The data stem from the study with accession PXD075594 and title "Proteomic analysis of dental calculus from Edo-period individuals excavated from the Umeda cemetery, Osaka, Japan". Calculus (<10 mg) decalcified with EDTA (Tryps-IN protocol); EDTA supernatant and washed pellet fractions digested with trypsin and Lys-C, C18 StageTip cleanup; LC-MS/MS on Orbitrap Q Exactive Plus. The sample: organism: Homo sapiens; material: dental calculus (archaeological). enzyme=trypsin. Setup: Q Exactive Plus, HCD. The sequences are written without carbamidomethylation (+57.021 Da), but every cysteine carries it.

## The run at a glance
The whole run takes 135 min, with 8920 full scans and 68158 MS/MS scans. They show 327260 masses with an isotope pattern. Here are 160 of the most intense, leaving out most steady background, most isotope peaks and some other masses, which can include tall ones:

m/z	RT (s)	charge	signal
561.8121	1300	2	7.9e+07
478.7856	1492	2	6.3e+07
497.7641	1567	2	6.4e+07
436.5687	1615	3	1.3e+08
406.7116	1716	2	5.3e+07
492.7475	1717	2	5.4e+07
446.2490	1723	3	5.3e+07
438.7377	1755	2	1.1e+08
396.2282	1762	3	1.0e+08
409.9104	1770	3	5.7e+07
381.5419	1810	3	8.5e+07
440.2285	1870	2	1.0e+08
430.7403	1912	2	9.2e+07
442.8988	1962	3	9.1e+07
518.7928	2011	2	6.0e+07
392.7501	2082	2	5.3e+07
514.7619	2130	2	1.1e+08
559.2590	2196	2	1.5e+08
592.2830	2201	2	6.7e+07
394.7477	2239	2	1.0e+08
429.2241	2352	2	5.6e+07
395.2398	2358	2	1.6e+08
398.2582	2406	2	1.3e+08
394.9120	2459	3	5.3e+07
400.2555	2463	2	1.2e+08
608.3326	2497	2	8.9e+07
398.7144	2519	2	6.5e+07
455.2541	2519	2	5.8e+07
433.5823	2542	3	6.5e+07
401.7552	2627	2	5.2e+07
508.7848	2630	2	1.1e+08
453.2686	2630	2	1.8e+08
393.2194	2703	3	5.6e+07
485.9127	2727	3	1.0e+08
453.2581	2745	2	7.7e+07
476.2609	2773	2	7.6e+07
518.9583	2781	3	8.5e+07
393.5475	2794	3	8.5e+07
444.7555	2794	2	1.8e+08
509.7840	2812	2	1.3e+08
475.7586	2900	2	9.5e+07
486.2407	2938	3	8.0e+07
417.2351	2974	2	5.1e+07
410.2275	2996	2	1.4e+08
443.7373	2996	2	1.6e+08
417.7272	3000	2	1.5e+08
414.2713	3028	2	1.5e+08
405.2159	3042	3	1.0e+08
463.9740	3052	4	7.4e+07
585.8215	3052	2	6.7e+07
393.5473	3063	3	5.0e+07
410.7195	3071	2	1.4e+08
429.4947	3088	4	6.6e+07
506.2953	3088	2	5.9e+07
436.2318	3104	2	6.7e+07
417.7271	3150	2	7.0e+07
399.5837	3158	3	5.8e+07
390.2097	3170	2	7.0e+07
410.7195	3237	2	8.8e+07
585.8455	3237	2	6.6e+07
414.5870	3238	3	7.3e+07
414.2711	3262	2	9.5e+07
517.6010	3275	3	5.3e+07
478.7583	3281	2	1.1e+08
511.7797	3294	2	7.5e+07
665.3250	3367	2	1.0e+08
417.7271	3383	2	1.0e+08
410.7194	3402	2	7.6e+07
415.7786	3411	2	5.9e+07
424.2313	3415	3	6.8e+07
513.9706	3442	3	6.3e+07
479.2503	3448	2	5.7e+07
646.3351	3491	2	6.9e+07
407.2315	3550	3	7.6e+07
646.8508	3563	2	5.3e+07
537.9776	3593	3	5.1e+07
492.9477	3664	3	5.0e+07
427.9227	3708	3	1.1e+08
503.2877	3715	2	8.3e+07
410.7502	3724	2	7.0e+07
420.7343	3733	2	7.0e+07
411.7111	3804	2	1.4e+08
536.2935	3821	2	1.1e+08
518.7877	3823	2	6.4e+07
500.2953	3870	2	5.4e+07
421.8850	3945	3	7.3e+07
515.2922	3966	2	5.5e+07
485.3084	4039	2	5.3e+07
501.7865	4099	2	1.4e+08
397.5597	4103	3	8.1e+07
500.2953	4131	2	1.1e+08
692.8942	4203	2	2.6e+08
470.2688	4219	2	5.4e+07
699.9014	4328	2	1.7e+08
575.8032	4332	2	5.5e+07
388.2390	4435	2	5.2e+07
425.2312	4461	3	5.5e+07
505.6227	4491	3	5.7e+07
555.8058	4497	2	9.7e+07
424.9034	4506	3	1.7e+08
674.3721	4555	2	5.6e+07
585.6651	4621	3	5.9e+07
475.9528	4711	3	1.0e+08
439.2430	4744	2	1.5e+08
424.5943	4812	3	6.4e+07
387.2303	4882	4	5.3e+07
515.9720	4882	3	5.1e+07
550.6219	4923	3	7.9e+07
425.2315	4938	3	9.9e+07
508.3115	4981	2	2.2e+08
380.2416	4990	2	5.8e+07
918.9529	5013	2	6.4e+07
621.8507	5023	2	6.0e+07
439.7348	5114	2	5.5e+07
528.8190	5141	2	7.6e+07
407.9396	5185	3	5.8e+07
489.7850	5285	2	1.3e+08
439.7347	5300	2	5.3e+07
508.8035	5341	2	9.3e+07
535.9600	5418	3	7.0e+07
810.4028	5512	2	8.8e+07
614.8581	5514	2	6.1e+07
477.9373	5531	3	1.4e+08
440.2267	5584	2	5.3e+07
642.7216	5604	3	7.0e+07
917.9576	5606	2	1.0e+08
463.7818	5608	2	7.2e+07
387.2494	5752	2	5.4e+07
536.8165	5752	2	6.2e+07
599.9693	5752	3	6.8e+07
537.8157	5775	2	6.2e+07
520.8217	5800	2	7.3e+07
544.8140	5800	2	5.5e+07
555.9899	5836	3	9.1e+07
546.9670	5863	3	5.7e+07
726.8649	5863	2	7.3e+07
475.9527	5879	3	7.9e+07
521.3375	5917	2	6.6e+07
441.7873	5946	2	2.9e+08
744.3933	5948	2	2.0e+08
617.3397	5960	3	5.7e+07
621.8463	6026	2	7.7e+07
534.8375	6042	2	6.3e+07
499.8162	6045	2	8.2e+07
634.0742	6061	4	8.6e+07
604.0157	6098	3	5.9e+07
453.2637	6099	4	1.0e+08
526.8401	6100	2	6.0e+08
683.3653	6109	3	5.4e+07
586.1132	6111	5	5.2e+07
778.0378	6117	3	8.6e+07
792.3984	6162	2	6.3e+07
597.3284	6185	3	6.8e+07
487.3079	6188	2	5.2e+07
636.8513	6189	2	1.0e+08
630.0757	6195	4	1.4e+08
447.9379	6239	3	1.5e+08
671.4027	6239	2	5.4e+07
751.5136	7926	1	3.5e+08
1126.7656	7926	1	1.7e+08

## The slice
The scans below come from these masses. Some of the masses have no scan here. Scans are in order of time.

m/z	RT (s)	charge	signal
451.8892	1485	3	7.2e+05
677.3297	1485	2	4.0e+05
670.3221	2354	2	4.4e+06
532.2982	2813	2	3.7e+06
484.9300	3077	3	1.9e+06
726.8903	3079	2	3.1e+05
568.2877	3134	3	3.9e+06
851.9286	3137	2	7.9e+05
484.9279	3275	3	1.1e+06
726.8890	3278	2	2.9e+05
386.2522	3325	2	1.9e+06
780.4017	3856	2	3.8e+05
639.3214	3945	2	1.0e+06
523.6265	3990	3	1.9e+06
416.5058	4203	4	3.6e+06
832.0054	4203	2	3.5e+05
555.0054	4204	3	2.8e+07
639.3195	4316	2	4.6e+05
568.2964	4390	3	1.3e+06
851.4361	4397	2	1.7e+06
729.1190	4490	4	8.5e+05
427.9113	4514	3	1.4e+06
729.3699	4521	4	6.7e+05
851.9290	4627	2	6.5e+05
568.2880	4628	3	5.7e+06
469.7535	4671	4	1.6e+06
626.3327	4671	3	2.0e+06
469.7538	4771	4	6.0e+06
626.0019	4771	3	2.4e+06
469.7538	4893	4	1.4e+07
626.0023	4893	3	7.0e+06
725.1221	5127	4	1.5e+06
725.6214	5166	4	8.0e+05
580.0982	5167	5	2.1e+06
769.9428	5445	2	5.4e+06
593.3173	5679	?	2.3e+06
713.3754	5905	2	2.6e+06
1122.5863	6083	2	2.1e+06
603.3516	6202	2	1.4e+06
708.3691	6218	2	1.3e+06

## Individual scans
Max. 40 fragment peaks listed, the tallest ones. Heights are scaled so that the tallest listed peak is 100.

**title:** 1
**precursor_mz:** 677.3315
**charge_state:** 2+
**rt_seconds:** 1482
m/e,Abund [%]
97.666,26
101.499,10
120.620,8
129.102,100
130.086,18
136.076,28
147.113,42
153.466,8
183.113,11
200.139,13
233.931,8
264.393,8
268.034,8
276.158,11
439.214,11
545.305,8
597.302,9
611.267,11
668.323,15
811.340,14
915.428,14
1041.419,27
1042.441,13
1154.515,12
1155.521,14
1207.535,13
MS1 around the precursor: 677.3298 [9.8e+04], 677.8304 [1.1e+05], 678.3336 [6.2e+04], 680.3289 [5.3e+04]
Likeliest peptide: KALTEAEGDYEK
Match probability: 99%
Fragment matches: 129.102 is y1-H2O; 130.086 is y1-NH3; 136.076 is imm. Y; 147.113 is y1; 183.113 is b2-NH3; 200.139 is b2; 276.158 is y2; 439.214 is y3; 611.267 is y5; 668.323 is precursor-H2O++; 811.340 is y7; 915.428 is b9; 1041.419 is y9; 1154.515 is y10; 1155.521 is y10 isotope; 1207.535 is b11

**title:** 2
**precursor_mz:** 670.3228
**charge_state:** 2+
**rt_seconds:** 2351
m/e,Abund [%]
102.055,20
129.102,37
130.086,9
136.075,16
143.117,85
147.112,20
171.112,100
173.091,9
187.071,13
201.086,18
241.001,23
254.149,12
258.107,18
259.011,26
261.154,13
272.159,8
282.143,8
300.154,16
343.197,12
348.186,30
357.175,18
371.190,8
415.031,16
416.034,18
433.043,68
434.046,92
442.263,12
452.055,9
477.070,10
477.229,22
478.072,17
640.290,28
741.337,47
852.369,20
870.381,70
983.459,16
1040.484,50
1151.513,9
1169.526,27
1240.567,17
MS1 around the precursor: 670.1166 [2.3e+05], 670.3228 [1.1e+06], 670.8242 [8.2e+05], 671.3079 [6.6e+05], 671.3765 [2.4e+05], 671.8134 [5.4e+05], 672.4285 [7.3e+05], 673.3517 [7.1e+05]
Likeliest peptide: VAEGIETYESNK
Match probability: 99%
Fragment matches: 102.055 is imm. E; 129.102 is y1-H2O; 130.086 is y1-NH3; 136.075 is imm. Y; 143.117 is a2; 147.112 is y1; 171.112 is b2; 173.091 is internal AE-CO; 187.071 is internal EG; 201.086 is internal AE; 258.107 is internal AEG; 261.154 is y2; 272.159 is a3; 282.143 is b3-H2O; 300.154 is b3; 348.186 is y3; 357.175 is b4; 371.190 is internal AEGI; 477.229 is y4; 640.290 is y5; 741.337 is y6; 852.369 is y7-H2O; 870.381 is y7; 983.459 is y8; 1040.484 is y9; 1151.513 is y10-H2O; 1169.526 is y10; 1240.567 is y11

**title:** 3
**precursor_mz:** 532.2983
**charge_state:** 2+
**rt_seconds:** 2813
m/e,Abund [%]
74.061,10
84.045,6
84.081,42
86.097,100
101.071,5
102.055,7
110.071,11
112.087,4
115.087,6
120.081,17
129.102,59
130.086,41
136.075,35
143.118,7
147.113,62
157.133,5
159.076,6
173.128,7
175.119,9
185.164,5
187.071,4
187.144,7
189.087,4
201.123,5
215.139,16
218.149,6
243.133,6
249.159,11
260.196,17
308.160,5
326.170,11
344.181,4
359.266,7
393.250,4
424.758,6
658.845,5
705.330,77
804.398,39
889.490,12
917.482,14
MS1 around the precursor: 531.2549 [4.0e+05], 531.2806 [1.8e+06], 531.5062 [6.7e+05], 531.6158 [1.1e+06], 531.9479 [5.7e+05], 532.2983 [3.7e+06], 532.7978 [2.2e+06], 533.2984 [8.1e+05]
Likeliest peptide: SRQFADVLK
Match probability: 90%
Fragment matches: 84.045 is imm. Q-NH3; 84.081 is imm. K-NH3; 86.097 is imm. L/I; 101.071 is imm. Q; 112.087 is imm. R-NH3; 120.081 is imm. F; 129.102 is y1-H2O; 130.086 is y1-NH3; 147.113 is y1; 159.076 is internal AD-CO; 187.071 is internal AD; 260.196 is y2; 359.266 is y3; 705.330 is b6; 804.398 is b7; 889.490 is a8; 917.482 is b8

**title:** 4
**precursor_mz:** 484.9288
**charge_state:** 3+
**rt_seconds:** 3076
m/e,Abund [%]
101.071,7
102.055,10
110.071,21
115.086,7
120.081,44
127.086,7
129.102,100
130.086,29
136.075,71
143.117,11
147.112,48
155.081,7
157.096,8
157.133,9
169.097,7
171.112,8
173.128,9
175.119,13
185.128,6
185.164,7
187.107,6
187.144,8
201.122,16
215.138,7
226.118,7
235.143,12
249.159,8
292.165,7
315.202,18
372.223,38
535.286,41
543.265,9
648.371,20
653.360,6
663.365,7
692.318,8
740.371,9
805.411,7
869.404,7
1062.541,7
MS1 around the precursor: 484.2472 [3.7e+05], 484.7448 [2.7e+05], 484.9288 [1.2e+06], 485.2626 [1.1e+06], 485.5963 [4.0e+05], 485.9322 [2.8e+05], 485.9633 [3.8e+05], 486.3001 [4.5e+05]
Likeliest peptide: VYKEN[+0.9840]GILYGPAK
Match probability: 95%
Fragment matches: 102.055 is imm. E; 127.086 is internal GP-CO; 129.102 is y1-H2O; 130.086 is y1-NH3; 136.075 is imm. Y; 143.117 is internal GI-CO; 147.112 is y1; 155.081 is internal GP; 169.097 is internal PA; 171.112 is internal GI; 201.122 is y2-NH3; 226.118 is internal GPA; 235.143 is a2; 292.165 is internal YK; 315.202 is y3; 372.223 is y4; 535.286 is y5; 648.371 is y6; 692.318 is b6; 805.411 is b7; 1062.541 is y10

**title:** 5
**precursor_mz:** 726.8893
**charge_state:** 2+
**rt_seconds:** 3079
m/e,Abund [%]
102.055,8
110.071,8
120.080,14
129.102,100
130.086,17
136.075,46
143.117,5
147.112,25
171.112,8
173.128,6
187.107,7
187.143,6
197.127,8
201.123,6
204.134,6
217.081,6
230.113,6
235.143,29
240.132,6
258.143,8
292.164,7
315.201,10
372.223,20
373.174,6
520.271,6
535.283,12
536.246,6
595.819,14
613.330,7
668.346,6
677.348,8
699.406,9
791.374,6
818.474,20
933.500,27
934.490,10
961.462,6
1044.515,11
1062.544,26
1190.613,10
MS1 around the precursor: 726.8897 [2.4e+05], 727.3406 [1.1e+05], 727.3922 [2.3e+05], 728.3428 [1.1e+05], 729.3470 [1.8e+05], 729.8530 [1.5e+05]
Same neutral mass as scan 4, in a different charge state and at about the same time. Recurring here: scan 4's y1, y3, y4, y5 and y10.
Likeliest peptide: VYKEN[+0.9840]GILYGPAK
Match probability: 99%
Fragment matches: 102.055 is imm. E; 129.102 is y1-H2O; 130.086 is y1-NH3; 136.075 is imm. Y; 143.117 is internal GI-CO; 147.112 is y1; 171.112 is internal GI; 201.123 is y2-NH3; 235.143 is a2; 240.132 is internal KE-H2O; 258.143 is internal KE; 292.164 is internal YK; 315.201 is y3; 372.223 is y4; 520.271 is b4; 535.283 is y5; 595.819 is y11++; 668.346 is y12-H2O++; 677.348 is y12++; 818.474 is y8; 933.500 is y9; 1044.515 is y10-H2O; 1062.544 is y10

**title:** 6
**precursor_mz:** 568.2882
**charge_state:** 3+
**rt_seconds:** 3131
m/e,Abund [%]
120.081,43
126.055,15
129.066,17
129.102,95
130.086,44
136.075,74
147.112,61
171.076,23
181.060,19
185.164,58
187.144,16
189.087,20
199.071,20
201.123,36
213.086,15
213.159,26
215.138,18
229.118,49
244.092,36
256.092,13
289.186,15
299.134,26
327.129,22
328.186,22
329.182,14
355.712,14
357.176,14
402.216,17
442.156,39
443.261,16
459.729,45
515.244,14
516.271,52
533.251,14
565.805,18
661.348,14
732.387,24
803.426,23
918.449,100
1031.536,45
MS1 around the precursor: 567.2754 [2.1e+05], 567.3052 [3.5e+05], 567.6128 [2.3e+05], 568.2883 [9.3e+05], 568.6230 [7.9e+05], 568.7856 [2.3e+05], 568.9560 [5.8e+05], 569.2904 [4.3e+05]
Likeliest peptide: ESGADLVIN[+0.9840]AAKEDAAK
Match probability: 99%
Fragment matches: 129.066 is internal GA; 129.102 is y1-H2O; 130.086 is y1-NH3; 147.112 is y1; 185.164 is internal LV-CO; 189.087 is a2; 199.071 is b2-H2O; 201.123 is y2-NH3; 213.159 is internal LV; 229.118 is internal DL; 244.092 is internal GAD; 256.092 is b3-H2O; 289.186 is y3; 327.129 is b4-H2O; 328.186 is internal DLV; 329.182 is internal AKE; 357.176 is internal GADL; 402.216 is y8++; 442.156 is b5-H2O; 459.729 is y9++; 515.244 is y5-H2O; 516.271 is y10++; 533.251 is y5; 565.805 is y11++; 661.348 is y6; 732.387 is y7; 803.426 is y8; 918.449 is y9; 1031.536 is y10

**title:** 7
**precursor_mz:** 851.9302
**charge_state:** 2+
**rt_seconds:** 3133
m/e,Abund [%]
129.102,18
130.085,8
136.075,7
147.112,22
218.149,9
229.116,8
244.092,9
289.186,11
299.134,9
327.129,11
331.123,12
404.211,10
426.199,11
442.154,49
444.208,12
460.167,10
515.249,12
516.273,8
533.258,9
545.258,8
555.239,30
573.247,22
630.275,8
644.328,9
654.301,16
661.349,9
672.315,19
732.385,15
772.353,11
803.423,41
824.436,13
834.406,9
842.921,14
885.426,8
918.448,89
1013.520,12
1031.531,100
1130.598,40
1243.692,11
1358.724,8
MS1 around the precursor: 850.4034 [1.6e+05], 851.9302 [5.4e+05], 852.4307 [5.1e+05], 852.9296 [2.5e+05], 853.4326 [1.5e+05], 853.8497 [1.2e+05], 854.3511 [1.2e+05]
Same neutral mass as scan 6, in a different charge state and at about the same time. Recurring here: scan 6's y3, y5, y6, y7, y8, y9, y10 and y10++.
Likeliest peptide: ESGADLVIN[+0.9840]AAKEDAAK
Match probability: 99%
Fragment matches: 129.102 is y1-H2O; 130.085 is y1-NH3; 147.112 is y1; 218.149 is y2; 229.116 is internal DL; 244.092 is internal GAD; 289.186 is y3; 327.129 is b4-H2O; 331.123 is internal SGAD; 404.211 is y4; 442.154 is b5-H2O; 444.208 is internal AKED; 460.167 is b5; 515.249 is y5-H2O; 516.273 is y10++; 533.258 is y5; 545.258 is a6; 555.239 is b6-H2O; 573.247 is b6; 644.328 is y6-NH3; 654.301 is b7-H2O; 661.349 is y6; 672.315 is b7; 732.385 is y7; 803.423 is y8; 842.921 is precursor-H2O++; 918.448 is y9; 1013.520 is y10-H2O; 1031.531 is y10; 1130.598 is y11; 1243.692 is y12; 1358.724 is y13

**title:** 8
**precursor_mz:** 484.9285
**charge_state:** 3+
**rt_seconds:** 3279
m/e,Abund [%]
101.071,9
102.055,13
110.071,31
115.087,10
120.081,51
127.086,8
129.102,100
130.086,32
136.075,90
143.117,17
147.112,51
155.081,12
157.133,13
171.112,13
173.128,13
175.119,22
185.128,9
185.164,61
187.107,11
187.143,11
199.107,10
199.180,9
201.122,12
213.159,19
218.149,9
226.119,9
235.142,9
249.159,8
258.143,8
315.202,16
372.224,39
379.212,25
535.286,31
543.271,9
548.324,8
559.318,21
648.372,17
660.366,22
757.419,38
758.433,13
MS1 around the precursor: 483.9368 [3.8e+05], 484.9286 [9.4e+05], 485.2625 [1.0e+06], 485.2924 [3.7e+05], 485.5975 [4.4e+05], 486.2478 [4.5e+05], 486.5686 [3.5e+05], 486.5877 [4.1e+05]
The same neutral mass as scan 5, in a different charge state, but 3 min later. Recurring here: that scan's y1, y3, y4 and y5.
Likeliest peptide: VYKEN[+0.9840]GILYGPAK
Match probability: 85%
Fragment matches: 102.055 is imm. E; 129.102 is y1-H2O; 130.086 is y1-NH3; 136.075 is imm. Y; 147.112 is y1; 201.122 is y2-NH3; 218.149 is y2; 226.119 is internal GPA; 235.142 is a2; 315.202 is y3; 372.224 is y4; 535.286 is y5; 648.372 is y6

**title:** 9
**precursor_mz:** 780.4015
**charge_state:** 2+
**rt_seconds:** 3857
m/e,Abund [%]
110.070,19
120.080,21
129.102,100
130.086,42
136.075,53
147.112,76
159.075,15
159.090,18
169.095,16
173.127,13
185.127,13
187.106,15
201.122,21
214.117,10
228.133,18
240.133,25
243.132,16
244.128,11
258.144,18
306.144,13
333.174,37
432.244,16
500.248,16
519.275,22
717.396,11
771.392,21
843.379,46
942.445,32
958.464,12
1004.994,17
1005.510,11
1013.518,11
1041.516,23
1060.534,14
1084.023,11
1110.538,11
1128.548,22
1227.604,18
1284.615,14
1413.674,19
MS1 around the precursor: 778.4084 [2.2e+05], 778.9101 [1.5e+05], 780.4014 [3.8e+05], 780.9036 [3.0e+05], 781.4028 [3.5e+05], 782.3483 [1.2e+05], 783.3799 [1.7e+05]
Likeliest peptide: RVEN[+0.9840]VEDVVSVGQ[+0.9840]K
Match probability: 95%
Fragment matches: 129.102 is y1-H2O; 130.086 is y1-NH3; 147.112 is y1; 169.095 is internal VS-H2O; 187.106 is internal VS; 244.128 is internal SVG; 258.144 is y2-H2O; 333.174 is y3; 432.244 is y4; 500.248 is b4; 519.275 is y5; 771.392 is precursor-H2O++; 843.379 is b7; 942.445 is b8; 1013.518 is a9; 1041.516 is b9; 1060.534 is y10; 1110.538 is b10-H2O; 1128.548 is b10; 1227.604 is b11; 1413.674 is b13

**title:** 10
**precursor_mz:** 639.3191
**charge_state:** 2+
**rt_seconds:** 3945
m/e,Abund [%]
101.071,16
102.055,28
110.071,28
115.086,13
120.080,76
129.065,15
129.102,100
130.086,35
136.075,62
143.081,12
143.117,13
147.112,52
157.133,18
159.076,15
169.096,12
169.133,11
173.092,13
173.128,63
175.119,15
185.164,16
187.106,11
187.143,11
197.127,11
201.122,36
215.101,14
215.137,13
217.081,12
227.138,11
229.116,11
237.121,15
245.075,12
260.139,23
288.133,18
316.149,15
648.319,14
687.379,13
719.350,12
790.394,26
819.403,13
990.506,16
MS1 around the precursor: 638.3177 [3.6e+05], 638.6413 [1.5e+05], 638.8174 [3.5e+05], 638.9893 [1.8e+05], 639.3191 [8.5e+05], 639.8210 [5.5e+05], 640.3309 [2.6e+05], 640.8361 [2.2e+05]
Likeliest peptide: TWTVAADDLASK
Match probability: 90%
Fragment matches: 129.102 is y1-H2O; 130.086 is y1-NH3; 147.112 is y1; 260.139 is a2; 288.133 is b2; 316.149 is y6-NH3++; 648.319 is y6; 719.350 is y7; 790.394 is y8; 990.506 is y10

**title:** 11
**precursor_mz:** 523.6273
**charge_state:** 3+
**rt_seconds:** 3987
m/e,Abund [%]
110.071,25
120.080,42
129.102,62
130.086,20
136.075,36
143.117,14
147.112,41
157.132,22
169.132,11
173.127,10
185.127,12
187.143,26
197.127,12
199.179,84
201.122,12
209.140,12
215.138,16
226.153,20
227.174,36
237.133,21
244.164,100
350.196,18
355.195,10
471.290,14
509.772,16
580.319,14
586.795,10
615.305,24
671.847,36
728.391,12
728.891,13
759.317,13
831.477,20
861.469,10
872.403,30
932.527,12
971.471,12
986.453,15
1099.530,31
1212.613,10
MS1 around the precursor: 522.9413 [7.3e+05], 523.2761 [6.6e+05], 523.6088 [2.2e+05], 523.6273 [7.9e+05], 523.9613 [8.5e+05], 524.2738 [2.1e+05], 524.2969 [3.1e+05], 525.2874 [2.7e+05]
Likeliest peptide: ILIGDRDVTDVQPK
Match probability: 99%
Fragment matches: 129.102 is y1-H2O; 130.086 is y1-NH3; 147.112 is y1; 173.127 is internal VT-CO; 199.179 is a2; 201.122 is internal VT; 226.153 is y2-H2O; 227.174 is b2; 244.164 is y2; 355.195 is y3-NH3; 471.290 is y4; 586.795 is y10++; 615.305 is y11++; 671.847 is y12++; 728.391 is y13++; 728.891 is y13++ isotope

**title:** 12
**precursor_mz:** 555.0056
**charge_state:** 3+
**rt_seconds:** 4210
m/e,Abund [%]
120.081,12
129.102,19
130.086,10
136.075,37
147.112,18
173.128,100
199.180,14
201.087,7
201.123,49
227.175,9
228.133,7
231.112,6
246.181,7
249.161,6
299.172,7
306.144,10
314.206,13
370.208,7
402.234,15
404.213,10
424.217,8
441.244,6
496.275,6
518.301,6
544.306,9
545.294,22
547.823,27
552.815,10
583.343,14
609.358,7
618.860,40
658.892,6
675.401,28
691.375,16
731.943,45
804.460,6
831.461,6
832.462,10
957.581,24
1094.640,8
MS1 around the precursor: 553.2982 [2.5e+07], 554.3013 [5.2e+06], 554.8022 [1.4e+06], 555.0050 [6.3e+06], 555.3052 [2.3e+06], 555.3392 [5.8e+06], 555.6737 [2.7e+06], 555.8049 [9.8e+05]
Likeliest peptide: TVLIAAHGNSLRALVK
Match probability: 99%
Fragment matches: 129.102 is y1-H2O; 130.086 is y1-NH3; 147.112 is y1; 173.128 is a2; 199.180 is internal LI-CO; 201.123 is b2; 227.175 is internal LI; 246.181 is y2; 314.206 is b3; 547.823 is y10++; 583.343 is y11++; 618.860 is y12++; 675.401 is y13++; 731.943 is y14++; 957.581 is y9; 1094.640 is y10

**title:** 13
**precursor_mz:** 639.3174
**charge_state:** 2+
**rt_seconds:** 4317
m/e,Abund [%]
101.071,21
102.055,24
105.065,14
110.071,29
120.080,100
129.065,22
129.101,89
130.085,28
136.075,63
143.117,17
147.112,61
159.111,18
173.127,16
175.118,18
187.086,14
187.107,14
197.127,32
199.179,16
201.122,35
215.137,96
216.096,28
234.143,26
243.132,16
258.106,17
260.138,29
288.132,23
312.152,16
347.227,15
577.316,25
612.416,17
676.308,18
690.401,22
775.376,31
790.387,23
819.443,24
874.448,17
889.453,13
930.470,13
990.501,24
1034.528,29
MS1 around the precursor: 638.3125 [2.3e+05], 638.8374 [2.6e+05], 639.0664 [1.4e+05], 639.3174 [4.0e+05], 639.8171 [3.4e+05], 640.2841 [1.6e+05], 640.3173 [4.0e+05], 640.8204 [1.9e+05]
The same precursor as scan 10, but 6 min later. The peaks in common include that scan's b2, y1, y8 and y10.
Likeliest peptide: TWTVAADDLASK
Match probability: 90%
Fragment matches: 129.101 is y1-H2O; 130.085 is y1-NH3; 147.112 is y1; 234.143 is y2; 260.138 is a2; 288.132 is b2; 790.387 is y8; 889.453 is y9; 990.501 is y10

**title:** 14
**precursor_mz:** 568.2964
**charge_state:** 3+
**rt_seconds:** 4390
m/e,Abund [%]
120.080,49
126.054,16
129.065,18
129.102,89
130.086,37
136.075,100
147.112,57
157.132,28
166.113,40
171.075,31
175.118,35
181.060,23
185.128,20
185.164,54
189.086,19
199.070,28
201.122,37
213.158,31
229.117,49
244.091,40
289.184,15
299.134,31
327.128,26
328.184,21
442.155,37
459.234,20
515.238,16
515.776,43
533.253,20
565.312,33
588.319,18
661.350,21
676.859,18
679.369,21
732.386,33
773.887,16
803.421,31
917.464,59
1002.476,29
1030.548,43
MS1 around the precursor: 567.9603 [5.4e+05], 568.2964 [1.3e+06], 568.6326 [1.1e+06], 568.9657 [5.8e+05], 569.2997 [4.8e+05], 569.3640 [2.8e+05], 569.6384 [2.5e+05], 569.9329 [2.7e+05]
Likeliest peptide: ESGADLVINAAKEDAAK at M+1
Match probability: 99%
Fragment matches: 129.065 is internal GA; 129.102 is y1-H2O; 130.086 is y1-NH3; 147.112 is y1; 185.164 is internal LV-CO; 189.086 is a2; 199.070 is b2-H2O; 201.122 is y2-NH3; 213.158 is internal LV; 229.117 is internal DL; 244.091 is internal GAD; 289.184 is y3; 327.128 is b4-H2O; 328.184 is internal DLV; 442.155 is b5-H2O; 459.234 is y9++; 515.238 is y5-H2O; 515.776 is y10++; 533.253 is y5; 565.312 is y11++; 661.350 is y6; 679.369 is y13++; 732.386 is y7; 803.421 is y8; 917.464 is y9; 1030.548 is y10

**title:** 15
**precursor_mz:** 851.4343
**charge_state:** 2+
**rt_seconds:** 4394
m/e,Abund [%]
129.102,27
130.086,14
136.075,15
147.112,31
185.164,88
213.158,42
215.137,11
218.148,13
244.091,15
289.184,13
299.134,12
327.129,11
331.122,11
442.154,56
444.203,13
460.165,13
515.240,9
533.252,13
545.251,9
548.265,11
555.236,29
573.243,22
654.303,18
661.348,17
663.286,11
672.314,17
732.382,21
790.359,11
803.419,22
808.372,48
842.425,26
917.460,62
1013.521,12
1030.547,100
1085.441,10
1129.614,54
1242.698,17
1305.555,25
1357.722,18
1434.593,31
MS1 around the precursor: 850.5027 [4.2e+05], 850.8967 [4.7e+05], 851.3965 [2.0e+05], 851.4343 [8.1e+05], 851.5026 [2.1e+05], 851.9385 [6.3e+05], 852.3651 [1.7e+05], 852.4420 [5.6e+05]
Relative to scan 6, this peptide measures about 0.99 Da lighter. The peaks in common include that scan's y1, y3, y5, y6, y7 and y8. Shifted by that mass: scan 6's y9 to 917.460, y10 to 1030.547.
Likeliest peptide: ESGADLVINAAKEDAAK
Match probability: 99%
Fragment matches: 129.102 is y1-H2O; 130.086 is y1-NH3; 147.112 is y1; 185.164 is internal LV-CO; 213.158 is internal LV; 218.148 is y2; 244.091 is internal GAD; 289.184 is y3; 327.129 is b4-H2O; 331.122 is internal SGAD; 442.154 is b5-H2O; 444.203 is internal AKED; 460.165 is b5; 515.240 is y5-H2O; 533.252 is y5; 545.251 is a6; 555.236 is b6-H2O; 573.243 is b6; 654.303 is b7-H2O; 661.348 is y6; 672.314 is b7; 732.382 is y7; 803.419 is y8; 842.425 is precursor-H2O++; 917.460 is y9; 1013.521 is y10-NH3; 1030.547 is y10; 1129.614 is y11; 1242.698 is y12; 1357.722 is y13

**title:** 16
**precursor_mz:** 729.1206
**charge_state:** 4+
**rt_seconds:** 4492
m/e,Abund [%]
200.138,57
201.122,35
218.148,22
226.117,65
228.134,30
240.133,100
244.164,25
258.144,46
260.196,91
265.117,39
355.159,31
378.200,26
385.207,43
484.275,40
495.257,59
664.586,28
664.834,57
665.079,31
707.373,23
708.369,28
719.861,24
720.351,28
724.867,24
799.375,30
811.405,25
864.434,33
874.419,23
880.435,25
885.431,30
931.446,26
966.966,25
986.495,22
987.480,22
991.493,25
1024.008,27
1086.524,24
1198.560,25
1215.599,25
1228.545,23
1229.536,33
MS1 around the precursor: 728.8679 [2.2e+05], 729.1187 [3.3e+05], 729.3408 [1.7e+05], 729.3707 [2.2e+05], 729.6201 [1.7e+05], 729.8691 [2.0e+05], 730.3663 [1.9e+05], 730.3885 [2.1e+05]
Likeliest peptide: EKPQEGVVIAAGPGRFDGDDRVPM[+15.9949]DIK at M+1
Match probability: 45%
Alternative assignments: EKPQEGVVIAAGP[+15.9949]GRFDGDDRVPMDIK at M+1 - 5%; EKPQEGVVIAAGPGRFDGDDRVP[+15.9949]MDIK at M+1 - 5%
These differ only in where the modification sits.
Fragment matches (top candidate): 226.117 is internal AGP; 240.133 is b2-H2O; 258.144 is b2; 260.196 is y2; 355.159 is internal PQE; 385.207 is internal EGVV; 495.257 is y8++; 664.586 is y25++++; 664.834 is y25++++ isotope; 665.079 is y25++++ 2nd isotope; 931.446 is y17++; 966.966 is y18++; 1086.524 is y9-H2O; 1215.599 is y23++

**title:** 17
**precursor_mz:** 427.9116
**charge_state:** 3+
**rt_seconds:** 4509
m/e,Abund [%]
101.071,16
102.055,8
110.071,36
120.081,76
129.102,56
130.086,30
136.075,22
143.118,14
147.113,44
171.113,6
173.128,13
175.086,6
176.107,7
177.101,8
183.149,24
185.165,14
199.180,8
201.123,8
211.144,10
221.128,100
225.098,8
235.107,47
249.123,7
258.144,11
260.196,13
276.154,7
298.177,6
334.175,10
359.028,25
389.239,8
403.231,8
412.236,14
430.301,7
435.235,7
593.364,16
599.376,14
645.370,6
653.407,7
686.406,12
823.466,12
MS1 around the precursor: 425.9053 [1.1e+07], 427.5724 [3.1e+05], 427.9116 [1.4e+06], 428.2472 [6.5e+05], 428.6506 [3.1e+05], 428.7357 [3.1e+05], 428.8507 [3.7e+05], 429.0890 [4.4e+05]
Likeliest peptide: TFPLHSPIIEK
Match probability: 99%
Fragment matches: 102.055 is imm. E; 110.071 is imm. H; 120.081 is imm. F; 129.102 is y1-H2O; 130.086 is y1-NH3; 147.113 is y1; 183.149 is internal PL-CO; 211.144 is internal PL; 221.128 is a2; 225.098 is internal HS; 249.123 is b2; 258.144 is y2-H2O; 276.154 is y2; 298.177 is internal SPI; 389.239 is y3; 403.231 is y7-H2O++; 412.236 is y7++; 435.235 is internal PLHS; 599.376 is y5; 645.370 is internal PLHSPI; 686.406 is y6; 823.466 is y7

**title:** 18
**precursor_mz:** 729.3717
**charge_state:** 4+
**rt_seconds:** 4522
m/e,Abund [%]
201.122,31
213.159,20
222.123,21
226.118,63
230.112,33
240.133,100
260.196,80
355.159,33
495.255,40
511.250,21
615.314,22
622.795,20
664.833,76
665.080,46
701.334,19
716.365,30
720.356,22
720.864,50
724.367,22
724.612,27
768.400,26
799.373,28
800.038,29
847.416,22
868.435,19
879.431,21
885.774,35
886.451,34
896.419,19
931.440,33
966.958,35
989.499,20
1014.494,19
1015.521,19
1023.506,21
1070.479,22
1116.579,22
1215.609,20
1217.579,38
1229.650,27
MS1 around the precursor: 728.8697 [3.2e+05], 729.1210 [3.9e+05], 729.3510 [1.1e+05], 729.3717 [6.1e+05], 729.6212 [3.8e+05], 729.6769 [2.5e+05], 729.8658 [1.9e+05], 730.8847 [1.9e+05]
Likeliest peptide: EKPQEGVVIAAGPGRFDGDDRVPM[+15.9949]DIK at M+2
Match probability: 75%
Alternative assignments: EKPQEGVVIAAGPGRFDGDDRVP[+15.9949]MDIK at M+2 - 10%
These differ only in where the modification sits.
Fragment matches (top candidate): 226.118 is internal AGP; 240.133 is b2-H2O; 260.196 is y2; 355.159 is internal PQE; 495.255 is y8++; 511.250 is internal PQEGV; 724.367 is precursor-H2O++++; 724.612 is precursor-NH3++++; 885.774 is y25+++; 931.440 is y17++; 966.958 is y18++; 989.499 is y8; 1014.494 is y19-H2O++; 1023.506 is y19++; 1215.609 is y23++

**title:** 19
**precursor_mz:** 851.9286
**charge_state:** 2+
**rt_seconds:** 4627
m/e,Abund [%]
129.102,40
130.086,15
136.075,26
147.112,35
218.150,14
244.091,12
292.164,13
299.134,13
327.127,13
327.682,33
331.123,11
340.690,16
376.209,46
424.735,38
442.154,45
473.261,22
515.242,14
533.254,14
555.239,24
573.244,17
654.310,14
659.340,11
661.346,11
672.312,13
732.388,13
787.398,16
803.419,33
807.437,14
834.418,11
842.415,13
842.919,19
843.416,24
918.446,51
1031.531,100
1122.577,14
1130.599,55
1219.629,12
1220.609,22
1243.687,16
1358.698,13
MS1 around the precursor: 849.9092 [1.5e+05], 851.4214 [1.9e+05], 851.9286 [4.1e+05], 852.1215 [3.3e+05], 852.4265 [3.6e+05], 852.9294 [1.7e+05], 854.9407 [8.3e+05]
Same neutral mass as scan 6, in a different charge state, but 25 min later. Shared peaks include that scan's y1, y5, y6, y7, y8, y9 and y10.
Likeliest peptide: ESGADLVIN[+0.9840]AAKEDAAK
Match probability: 99%
Fragment matches: 129.102 is y1-H2O; 130.086 is y1-NH3; 147.112 is y1; 218.150 is y2; 244.091 is internal GAD; 327.127 is b4-H2O; 331.123 is internal SGAD; 442.154 is b5-H2O; 515.242 is y5-H2O; 533.254 is y5; 555.239 is b6-H2O; 573.244 is b6; 654.310 is b7-H2O; 661.346 is y6; 672.312 is b7; 732.388 is y7; 787.398 is y16++; 803.419 is y8; 842.919 is precursor-H2O++; 843.416 is precursor-NH3++; 918.446 is y9; 1031.531 is y10; 1130.599 is y11; 1243.687 is y12; 1358.698 is y13

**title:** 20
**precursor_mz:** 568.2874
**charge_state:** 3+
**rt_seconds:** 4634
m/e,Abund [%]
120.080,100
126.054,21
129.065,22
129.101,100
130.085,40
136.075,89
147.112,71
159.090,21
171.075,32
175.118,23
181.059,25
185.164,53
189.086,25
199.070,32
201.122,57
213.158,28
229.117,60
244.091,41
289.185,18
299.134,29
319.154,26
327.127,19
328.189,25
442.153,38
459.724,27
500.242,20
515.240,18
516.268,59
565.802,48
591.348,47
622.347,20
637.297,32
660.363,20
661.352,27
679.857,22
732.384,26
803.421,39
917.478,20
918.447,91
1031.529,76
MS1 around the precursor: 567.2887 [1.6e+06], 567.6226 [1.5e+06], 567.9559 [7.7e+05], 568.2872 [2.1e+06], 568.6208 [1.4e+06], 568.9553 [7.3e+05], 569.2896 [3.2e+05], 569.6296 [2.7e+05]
Same neutral mass as scan 19, at another charge and at about the same time. The peaks in common include scan 19's y1, y6, y7, y8, y9 and y10.
Likeliest peptide: ESGADLVIN[+0.9840]AAKEDAAK
Match probability: 99%
Fragment matches: 129.065 is internal GA; 129.101 is y1-H2O; 130.085 is y1-NH3; 147.112 is y1; 185.164 is internal LV-CO; 189.086 is a2; 199.070 is b2-H2O; 201.122 is y2-NH3; 213.158 is internal LV; 229.117 is internal DL; 244.091 is internal GAD; 289.185 is y3; 327.127 is b4-H2O; 442.153 is b5-H2O; 459.724 is y9++; 515.240 is y5-H2O; 516.268 is y10++; 565.802 is y11++; 622.347 is y12++; 661.352 is y6; 679.857 is y13++; 732.384 is y7; 803.421 is y8; 918.447 is y9; 1031.529 is y10

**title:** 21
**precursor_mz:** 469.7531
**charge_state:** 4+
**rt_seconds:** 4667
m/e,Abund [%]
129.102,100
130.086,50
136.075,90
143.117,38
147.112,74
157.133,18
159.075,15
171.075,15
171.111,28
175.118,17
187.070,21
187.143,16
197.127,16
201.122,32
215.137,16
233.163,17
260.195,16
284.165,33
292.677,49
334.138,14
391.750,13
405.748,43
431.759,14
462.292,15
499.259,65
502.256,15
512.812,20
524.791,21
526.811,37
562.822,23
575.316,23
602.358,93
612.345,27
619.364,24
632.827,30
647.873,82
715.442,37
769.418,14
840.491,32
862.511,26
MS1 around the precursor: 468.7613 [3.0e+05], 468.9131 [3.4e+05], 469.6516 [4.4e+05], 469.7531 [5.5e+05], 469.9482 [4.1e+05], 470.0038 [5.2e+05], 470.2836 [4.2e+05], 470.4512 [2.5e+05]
Likeliest peptide: GARVDLDTGEFIGERIK
Match probability: 99%
Fragment matches: 129.102 is y1-H2O; 130.086 is y1-NH3; 147.112 is y1; 260.195 is y2; 292.677 is y5-H2O++; 334.138 is internal GEF; 431.759 is y7++; 499.259 is b5; 524.791 is y9++; 575.316 is y10++; 602.358 is y5; 612.345 is b6; 632.827 is y11++; 715.442 is y6; 862.511 is y7

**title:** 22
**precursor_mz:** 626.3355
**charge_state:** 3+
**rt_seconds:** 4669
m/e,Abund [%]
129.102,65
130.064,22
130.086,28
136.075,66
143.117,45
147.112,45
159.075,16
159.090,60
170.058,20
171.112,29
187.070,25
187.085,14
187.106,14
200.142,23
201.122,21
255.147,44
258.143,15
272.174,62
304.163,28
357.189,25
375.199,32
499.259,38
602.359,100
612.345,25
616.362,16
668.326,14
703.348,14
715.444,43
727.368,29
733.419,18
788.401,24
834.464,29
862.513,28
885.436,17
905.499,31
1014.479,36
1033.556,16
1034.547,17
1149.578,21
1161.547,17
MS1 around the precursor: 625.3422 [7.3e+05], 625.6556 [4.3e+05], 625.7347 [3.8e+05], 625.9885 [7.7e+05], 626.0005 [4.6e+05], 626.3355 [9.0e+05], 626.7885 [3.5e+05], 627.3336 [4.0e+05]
Likeliest peptide: GARVDLDTGEFIGERIK at M+1
Match probability: 99%
Fragment matches: 129.102 is y1-H2O; 130.086 is y1-NH3; 147.112 is y1; 499.259 is b5; 602.359 is y5; 612.345 is b6; 715.444 is y6; 727.368 is b7; 862.513 is y7; 885.436 is b9; 1014.479 is b10; 1161.547 is b11

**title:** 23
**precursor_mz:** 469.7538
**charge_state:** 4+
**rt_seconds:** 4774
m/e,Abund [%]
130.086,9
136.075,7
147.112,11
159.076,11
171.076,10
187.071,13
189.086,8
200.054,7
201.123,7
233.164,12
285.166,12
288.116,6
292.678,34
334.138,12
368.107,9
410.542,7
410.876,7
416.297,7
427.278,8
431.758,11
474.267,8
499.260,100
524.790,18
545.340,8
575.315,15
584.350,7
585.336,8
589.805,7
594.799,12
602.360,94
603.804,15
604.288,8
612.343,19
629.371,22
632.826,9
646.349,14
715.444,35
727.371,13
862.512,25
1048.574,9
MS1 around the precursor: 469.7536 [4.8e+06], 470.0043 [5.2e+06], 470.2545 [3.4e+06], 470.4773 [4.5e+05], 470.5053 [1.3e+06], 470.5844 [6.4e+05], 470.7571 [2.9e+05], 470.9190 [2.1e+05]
The same precursor as scan 21, but 2 min later. Recurring here: scan 21's y1, y5, y6, y7, y7++, y9++, y10++ and y11++.
Likeliest peptide: GARVDLDTGEFIGERIK
Match probability: 99%
Fragment matches: 130.086 is y1-NH3; 147.112 is y1; 159.076 is internal TG; 187.071 is internal GE; 285.166 is b3; 288.116 is internal TGE; 292.678 is y5-H2O++; 334.138 is internal GEF; 416.297 is y3; 431.758 is y7++; 499.260 is b5; 524.790 is y9++; 545.340 is y4; 575.315 is y10++; 584.350 is y5-H2O; 585.336 is y5-NH3; 602.360 is y5; 612.343 is b6; 632.826 is y11++; 715.444 is y6; 727.371 is b7; 862.512 is y7; 1048.574 is y9

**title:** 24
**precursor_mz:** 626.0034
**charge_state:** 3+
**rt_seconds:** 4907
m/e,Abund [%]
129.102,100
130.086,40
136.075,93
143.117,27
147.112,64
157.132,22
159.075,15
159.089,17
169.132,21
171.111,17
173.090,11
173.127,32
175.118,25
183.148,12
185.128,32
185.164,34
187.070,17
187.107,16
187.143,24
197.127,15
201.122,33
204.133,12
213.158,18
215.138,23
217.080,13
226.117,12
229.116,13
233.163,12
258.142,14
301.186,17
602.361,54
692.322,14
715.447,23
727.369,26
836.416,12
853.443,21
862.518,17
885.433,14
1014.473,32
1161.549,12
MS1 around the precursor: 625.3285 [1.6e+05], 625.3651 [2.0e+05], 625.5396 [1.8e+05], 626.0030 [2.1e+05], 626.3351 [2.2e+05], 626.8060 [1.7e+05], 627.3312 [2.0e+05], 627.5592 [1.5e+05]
The same neutral mass as scan 23, in a different charge state, but 2 min later. Shared peaks include scan 23's b7, y1, y5, y6 and y7.
Likeliest peptide: GARVDLDTGEFIGERIK
Match probability: 90%
Fragment matches: 129.102 is y1-H2O; 130.086 is y1-NH3; 147.112 is y1; 602.361 is y5; 715.447 is y6; 727.369 is b7; 862.518 is y7; 885.433 is b9; 1014.473 is b10; 1161.549 is b11

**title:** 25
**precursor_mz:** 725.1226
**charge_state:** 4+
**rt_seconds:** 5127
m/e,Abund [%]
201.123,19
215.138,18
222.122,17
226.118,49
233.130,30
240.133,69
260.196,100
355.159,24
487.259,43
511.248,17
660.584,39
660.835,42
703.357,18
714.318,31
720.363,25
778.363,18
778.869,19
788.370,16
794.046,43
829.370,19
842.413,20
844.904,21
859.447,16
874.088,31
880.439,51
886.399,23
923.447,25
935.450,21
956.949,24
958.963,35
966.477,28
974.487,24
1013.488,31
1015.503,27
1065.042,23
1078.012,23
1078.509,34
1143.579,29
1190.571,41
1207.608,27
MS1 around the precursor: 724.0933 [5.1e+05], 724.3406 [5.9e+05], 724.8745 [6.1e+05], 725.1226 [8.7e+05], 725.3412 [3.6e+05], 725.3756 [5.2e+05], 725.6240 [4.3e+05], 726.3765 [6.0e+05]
Likeliest peptide: EKPQEGVVIAAGPGRFDGDDRVPMDIK at M+1
Match probability: 90%
Fragment matches: 226.118 is internal AGP; 240.133 is b2-H2O; 260.196 is y2; 355.159 is internal PQE; 487.259 is y8++; 511.248 is internal PQEGV; 660.584 is y25++++; 660.835 is y25++++ isotope; 720.363 is precursor-H2O++++; 880.439 is y25+++; 923.447 is y17++; 958.963 is y18++; 1015.503 is y19++; 1065.042 is y20++; 1207.608 is y23++

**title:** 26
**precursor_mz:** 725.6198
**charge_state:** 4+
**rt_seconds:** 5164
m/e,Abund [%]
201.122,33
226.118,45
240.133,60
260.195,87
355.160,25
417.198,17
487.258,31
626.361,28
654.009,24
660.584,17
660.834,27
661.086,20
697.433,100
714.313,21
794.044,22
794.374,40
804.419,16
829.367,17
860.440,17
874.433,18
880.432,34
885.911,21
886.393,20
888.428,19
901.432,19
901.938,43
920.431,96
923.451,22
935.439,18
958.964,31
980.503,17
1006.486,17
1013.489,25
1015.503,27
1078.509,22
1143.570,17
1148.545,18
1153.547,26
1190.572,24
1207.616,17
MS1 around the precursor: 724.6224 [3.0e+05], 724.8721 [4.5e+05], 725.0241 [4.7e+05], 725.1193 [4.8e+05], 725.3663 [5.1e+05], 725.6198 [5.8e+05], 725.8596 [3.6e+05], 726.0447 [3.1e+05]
Likeliest peptide: EKPQEGVVIAAGPGRFDGDDRVPMDIK at M+3
Match probability: 55%
Alternative assignments: EKPQ[+0.9840]EGVVIAAGPGRFDGDDRVPMDIK at M+2 - 35%
Deamidation and a 13C precursor both add about 1 Da.
Fragment matches (top candidate): 226.118 is internal AGP; 240.133 is b2-H2O; 260.195 is y2; 355.160 is internal PQE; 487.258 is y8++; 660.584 is y25++++; 660.834 is y25++++ isotope; 661.086 is y25++++ 2nd isotope; 923.451 is y17++; 958.964 is y18++; 1015.503 is y19++; 1207.616 is y23++

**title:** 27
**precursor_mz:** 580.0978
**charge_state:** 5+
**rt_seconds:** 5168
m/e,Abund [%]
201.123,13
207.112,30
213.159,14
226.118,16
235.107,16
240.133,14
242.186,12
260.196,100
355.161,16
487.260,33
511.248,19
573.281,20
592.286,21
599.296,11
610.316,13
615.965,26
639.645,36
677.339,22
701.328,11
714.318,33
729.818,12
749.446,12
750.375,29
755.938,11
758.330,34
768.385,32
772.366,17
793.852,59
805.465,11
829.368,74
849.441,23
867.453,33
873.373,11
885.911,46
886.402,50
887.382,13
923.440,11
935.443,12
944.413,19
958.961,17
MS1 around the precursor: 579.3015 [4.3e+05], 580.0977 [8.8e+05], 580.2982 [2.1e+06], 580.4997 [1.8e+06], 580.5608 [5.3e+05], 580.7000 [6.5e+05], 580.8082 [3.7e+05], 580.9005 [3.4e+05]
Likeliest peptide: EKPQEGVVIAAGPGRFDGDDRVPMDIK
Match probability: 90%
Fragment matches: 213.159 is internal VI; 226.118 is internal PQ; 240.133 is b2-H2O; 242.186 is y2-H2O; 260.196 is y2; 355.161 is internal PQE; 487.260 is y8++; 511.248 is internal PQEGV; 573.281 is y10++; 592.286 is y16+++; 610.316 is internal PQEGVV; 615.965 is y17+++; 639.645 is y18+++; 677.339 is y19+++; 750.375 is b7-H2O; 768.385 is b7; 849.441 is b8-H2O; 867.453 is b8; 923.440 is y17++; 958.961 is y18++

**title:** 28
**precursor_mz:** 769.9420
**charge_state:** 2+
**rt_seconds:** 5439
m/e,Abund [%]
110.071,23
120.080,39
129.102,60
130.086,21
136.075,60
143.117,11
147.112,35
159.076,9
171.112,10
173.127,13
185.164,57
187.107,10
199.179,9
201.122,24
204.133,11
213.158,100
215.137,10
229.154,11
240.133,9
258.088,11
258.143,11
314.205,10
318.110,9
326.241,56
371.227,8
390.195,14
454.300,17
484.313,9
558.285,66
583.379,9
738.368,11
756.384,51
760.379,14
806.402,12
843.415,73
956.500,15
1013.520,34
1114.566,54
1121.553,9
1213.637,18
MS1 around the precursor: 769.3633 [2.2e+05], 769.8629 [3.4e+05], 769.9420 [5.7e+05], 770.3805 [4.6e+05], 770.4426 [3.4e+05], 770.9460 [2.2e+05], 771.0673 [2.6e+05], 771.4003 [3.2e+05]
Likeliest peptide: LVLVTGISPTPAGEGK
Match probability: 99%
Fragment matches: 129.102 is y1-H2O; 130.086 is y1-NH3; 143.117 is internal GI-CO; 147.112 is y1; 159.076 is internal TG; 171.112 is internal GI; 173.127 is internal VT-CO; 185.164 is a2; 187.107 is y2-NH3; 201.122 is internal VT; 204.133 is y2; 213.158 is b2; 240.133 is internal VTG-H2O; 258.143 is internal VTG; 314.205 is internal LVT; 326.241 is b3; 371.227 is internal LVTG; 390.195 is y4; 558.285 is y6; 583.379 is b6; 738.368 is y8-H2O; 756.384 is y8; 843.415 is y9; 956.500 is y10; 1013.520 is y11; 1114.566 is y12; 1213.637 is y13

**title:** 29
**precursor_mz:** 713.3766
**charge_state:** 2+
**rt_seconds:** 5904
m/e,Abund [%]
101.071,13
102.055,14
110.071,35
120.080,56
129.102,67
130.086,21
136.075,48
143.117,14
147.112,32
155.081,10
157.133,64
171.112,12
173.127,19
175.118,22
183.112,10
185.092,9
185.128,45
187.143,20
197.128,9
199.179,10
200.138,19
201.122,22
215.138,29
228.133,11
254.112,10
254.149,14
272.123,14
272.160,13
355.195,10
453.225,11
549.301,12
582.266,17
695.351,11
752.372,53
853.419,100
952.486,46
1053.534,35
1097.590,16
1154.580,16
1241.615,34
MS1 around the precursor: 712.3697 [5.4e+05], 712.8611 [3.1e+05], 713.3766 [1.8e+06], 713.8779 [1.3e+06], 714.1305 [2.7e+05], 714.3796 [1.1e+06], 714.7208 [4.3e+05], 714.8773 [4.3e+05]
Likeliest peptide: ALSTTVTGIEMFR
Match probability: 99%
Fragment matches: 102.055 is imm. E; 120.080 is imm. F; 143.117 is internal GI-CO; 157.133 is a2; 171.112 is internal GI; 173.127 is internal LS-CO; 175.118 is y1; 183.112 is internal LS-H2O; 185.128 is b2; 201.122 is internal LS; 254.149 is b3-H2O; 272.160 is b3; 355.195 is b4-H2O; 453.225 is y3; 582.266 is y4; 695.351 is y5; 752.372 is y6; 853.419 is y7; 952.486 is y8; 1053.534 is y9; 1154.580 is y10; 1241.615 is y11

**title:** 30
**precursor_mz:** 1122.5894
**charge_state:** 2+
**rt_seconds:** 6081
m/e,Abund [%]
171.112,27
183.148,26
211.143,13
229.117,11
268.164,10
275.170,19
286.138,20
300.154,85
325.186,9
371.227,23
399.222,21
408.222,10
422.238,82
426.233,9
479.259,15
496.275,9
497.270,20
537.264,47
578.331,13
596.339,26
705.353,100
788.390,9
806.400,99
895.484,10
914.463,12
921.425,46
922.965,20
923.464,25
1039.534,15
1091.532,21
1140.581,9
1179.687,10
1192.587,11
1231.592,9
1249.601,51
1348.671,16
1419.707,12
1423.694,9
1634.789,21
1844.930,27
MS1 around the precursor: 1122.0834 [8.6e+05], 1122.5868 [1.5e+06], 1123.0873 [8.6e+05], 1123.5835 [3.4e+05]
Likeliest peptide: unknown
Part of the spectrum fits: LGEVPIGGTAVGTGLNTPADFGAK (2+), giving 171.112 is b2; 275.170 is y3; 300.154 is b3; 399.222 is b4; 422.238 is y4; 496.275 is b5; 537.264 is y5; 705.353 is y7; 806.400 is y8; 895.484 is b10

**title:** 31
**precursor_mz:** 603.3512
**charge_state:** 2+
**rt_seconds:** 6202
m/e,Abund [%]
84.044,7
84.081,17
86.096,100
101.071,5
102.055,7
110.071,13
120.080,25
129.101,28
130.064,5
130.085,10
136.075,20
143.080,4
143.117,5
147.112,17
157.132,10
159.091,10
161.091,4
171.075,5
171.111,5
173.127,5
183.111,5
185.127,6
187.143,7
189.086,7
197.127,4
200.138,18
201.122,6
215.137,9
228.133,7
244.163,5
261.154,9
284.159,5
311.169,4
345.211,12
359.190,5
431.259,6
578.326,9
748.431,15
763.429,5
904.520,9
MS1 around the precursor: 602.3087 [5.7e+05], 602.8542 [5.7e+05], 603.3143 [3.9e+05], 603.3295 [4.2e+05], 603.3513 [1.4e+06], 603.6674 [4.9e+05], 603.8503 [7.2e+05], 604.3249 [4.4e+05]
Likeliest peptide: STLGVGIFGIGGK
Match probability: 90%
Fragment matches: 84.081 is imm. K-NH3; 86.096 is imm. L/I; 120.080 is imm. F; 129.101 is y1-H2O; 130.085 is y1-NH3; 143.117 is internal LG-CO; 147.112 is y1; 161.091 is a2; 171.075 is b2-H2O; 171.111 is internal LG; 187.143 is internal TL-CO; 189.086 is b2; 197.127 is internal TL-H2O; 215.137 is internal TL; 228.133 is internal GIG; 261.154 is y3; 284.159 is b3-H2O; 359.190 is b4; 431.259 is y5; 578.326 is y6; 748.431 is y8; 904.520 is y10

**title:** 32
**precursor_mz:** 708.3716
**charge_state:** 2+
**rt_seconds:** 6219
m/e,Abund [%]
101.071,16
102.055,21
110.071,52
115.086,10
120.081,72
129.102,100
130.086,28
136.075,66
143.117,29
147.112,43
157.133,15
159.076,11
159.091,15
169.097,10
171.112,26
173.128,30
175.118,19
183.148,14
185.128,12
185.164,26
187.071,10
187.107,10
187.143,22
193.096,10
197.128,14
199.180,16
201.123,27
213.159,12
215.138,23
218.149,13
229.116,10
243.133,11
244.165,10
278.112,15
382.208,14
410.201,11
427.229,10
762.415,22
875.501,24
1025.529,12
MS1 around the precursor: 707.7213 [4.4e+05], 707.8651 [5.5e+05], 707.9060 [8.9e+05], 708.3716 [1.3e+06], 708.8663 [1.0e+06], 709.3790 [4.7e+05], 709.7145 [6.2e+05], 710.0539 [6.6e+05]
Likeliest peptide: unassigned

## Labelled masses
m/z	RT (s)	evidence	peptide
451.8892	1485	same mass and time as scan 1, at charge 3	KALTEAEGDYEK
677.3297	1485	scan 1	KALTEAEGDYEK
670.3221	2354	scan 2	VAEGIETYESNK
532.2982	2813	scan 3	SRQFADVLK
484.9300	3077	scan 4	VYKEN[+0.9840]GILYGPAK
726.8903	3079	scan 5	VYKEN[+0.9840]GILYGPAK
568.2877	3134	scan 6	ESGADLVIN[+0.9840]AAKEDAAK
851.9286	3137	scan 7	ESGADLVIN[+0.9840]AAKEDAAK
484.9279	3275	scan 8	VYKEN[+0.9840]GILYGPAK
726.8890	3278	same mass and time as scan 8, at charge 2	VYKEN[+0.9840]GILYGPAK
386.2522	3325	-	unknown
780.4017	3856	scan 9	RVEN[+0.9840]VEDVVSVGQ[+0.9840]K
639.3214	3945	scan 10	TWTVAADDLASK
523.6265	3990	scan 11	ILIGDRDVTDVQPK
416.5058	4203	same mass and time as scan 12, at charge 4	TVLIAAHGNSLRALVK
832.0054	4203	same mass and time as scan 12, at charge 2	TVLIAAHGNSLRALVK
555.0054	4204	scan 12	TVLIAAHGNSLRALVK
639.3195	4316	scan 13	TWTVAADDLASK
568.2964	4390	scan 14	ESGADLVINAAKEDAAK at M+1
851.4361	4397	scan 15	ESGADLVINAAKEDAAK
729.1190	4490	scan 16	EKPQEGVVIAAGPGRFDGDDRVPM[+15.9949]DIK at M+1 (only a guess)
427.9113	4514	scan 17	TFPLHSPIIEK
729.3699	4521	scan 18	EKPQEGVVIAAGPGRFDGDDRVPM[+15.9949]DIK at M+2 (site uncertain)
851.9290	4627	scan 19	ESGADLVIN[+0.9840]AAKEDAAK
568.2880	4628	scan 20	ESGADLVIN[+0.9840]AAKEDAAK
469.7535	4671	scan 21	GARVDLDTGEFIGERIK
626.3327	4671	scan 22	GARVDLDTGEFIGERIK at M+1
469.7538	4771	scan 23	GARVDLDTGEFIGERIK
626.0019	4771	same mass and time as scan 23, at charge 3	GARVDLDTGEFIGERIK
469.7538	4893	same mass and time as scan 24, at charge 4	GARVDLDTGEFIGERIK
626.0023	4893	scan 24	GARVDLDTGEFIGERIK
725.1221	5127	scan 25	EKPQEGVVIAAGPGRFDGDDRVPMDIK at M+1
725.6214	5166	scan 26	EKPQEGVVIAAGPGRFDGDDRVPMDIK at M+3 (uncertain)
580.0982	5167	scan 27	EKPQEGVVIAAGPGRFDGDDRVPMDIK
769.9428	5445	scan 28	LVLVTGISPTPAGEGK
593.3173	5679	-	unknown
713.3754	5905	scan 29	ALSTTVTGIEMFR
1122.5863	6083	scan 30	unknown
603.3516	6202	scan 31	STLGVGIFGIGGK
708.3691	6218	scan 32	unknown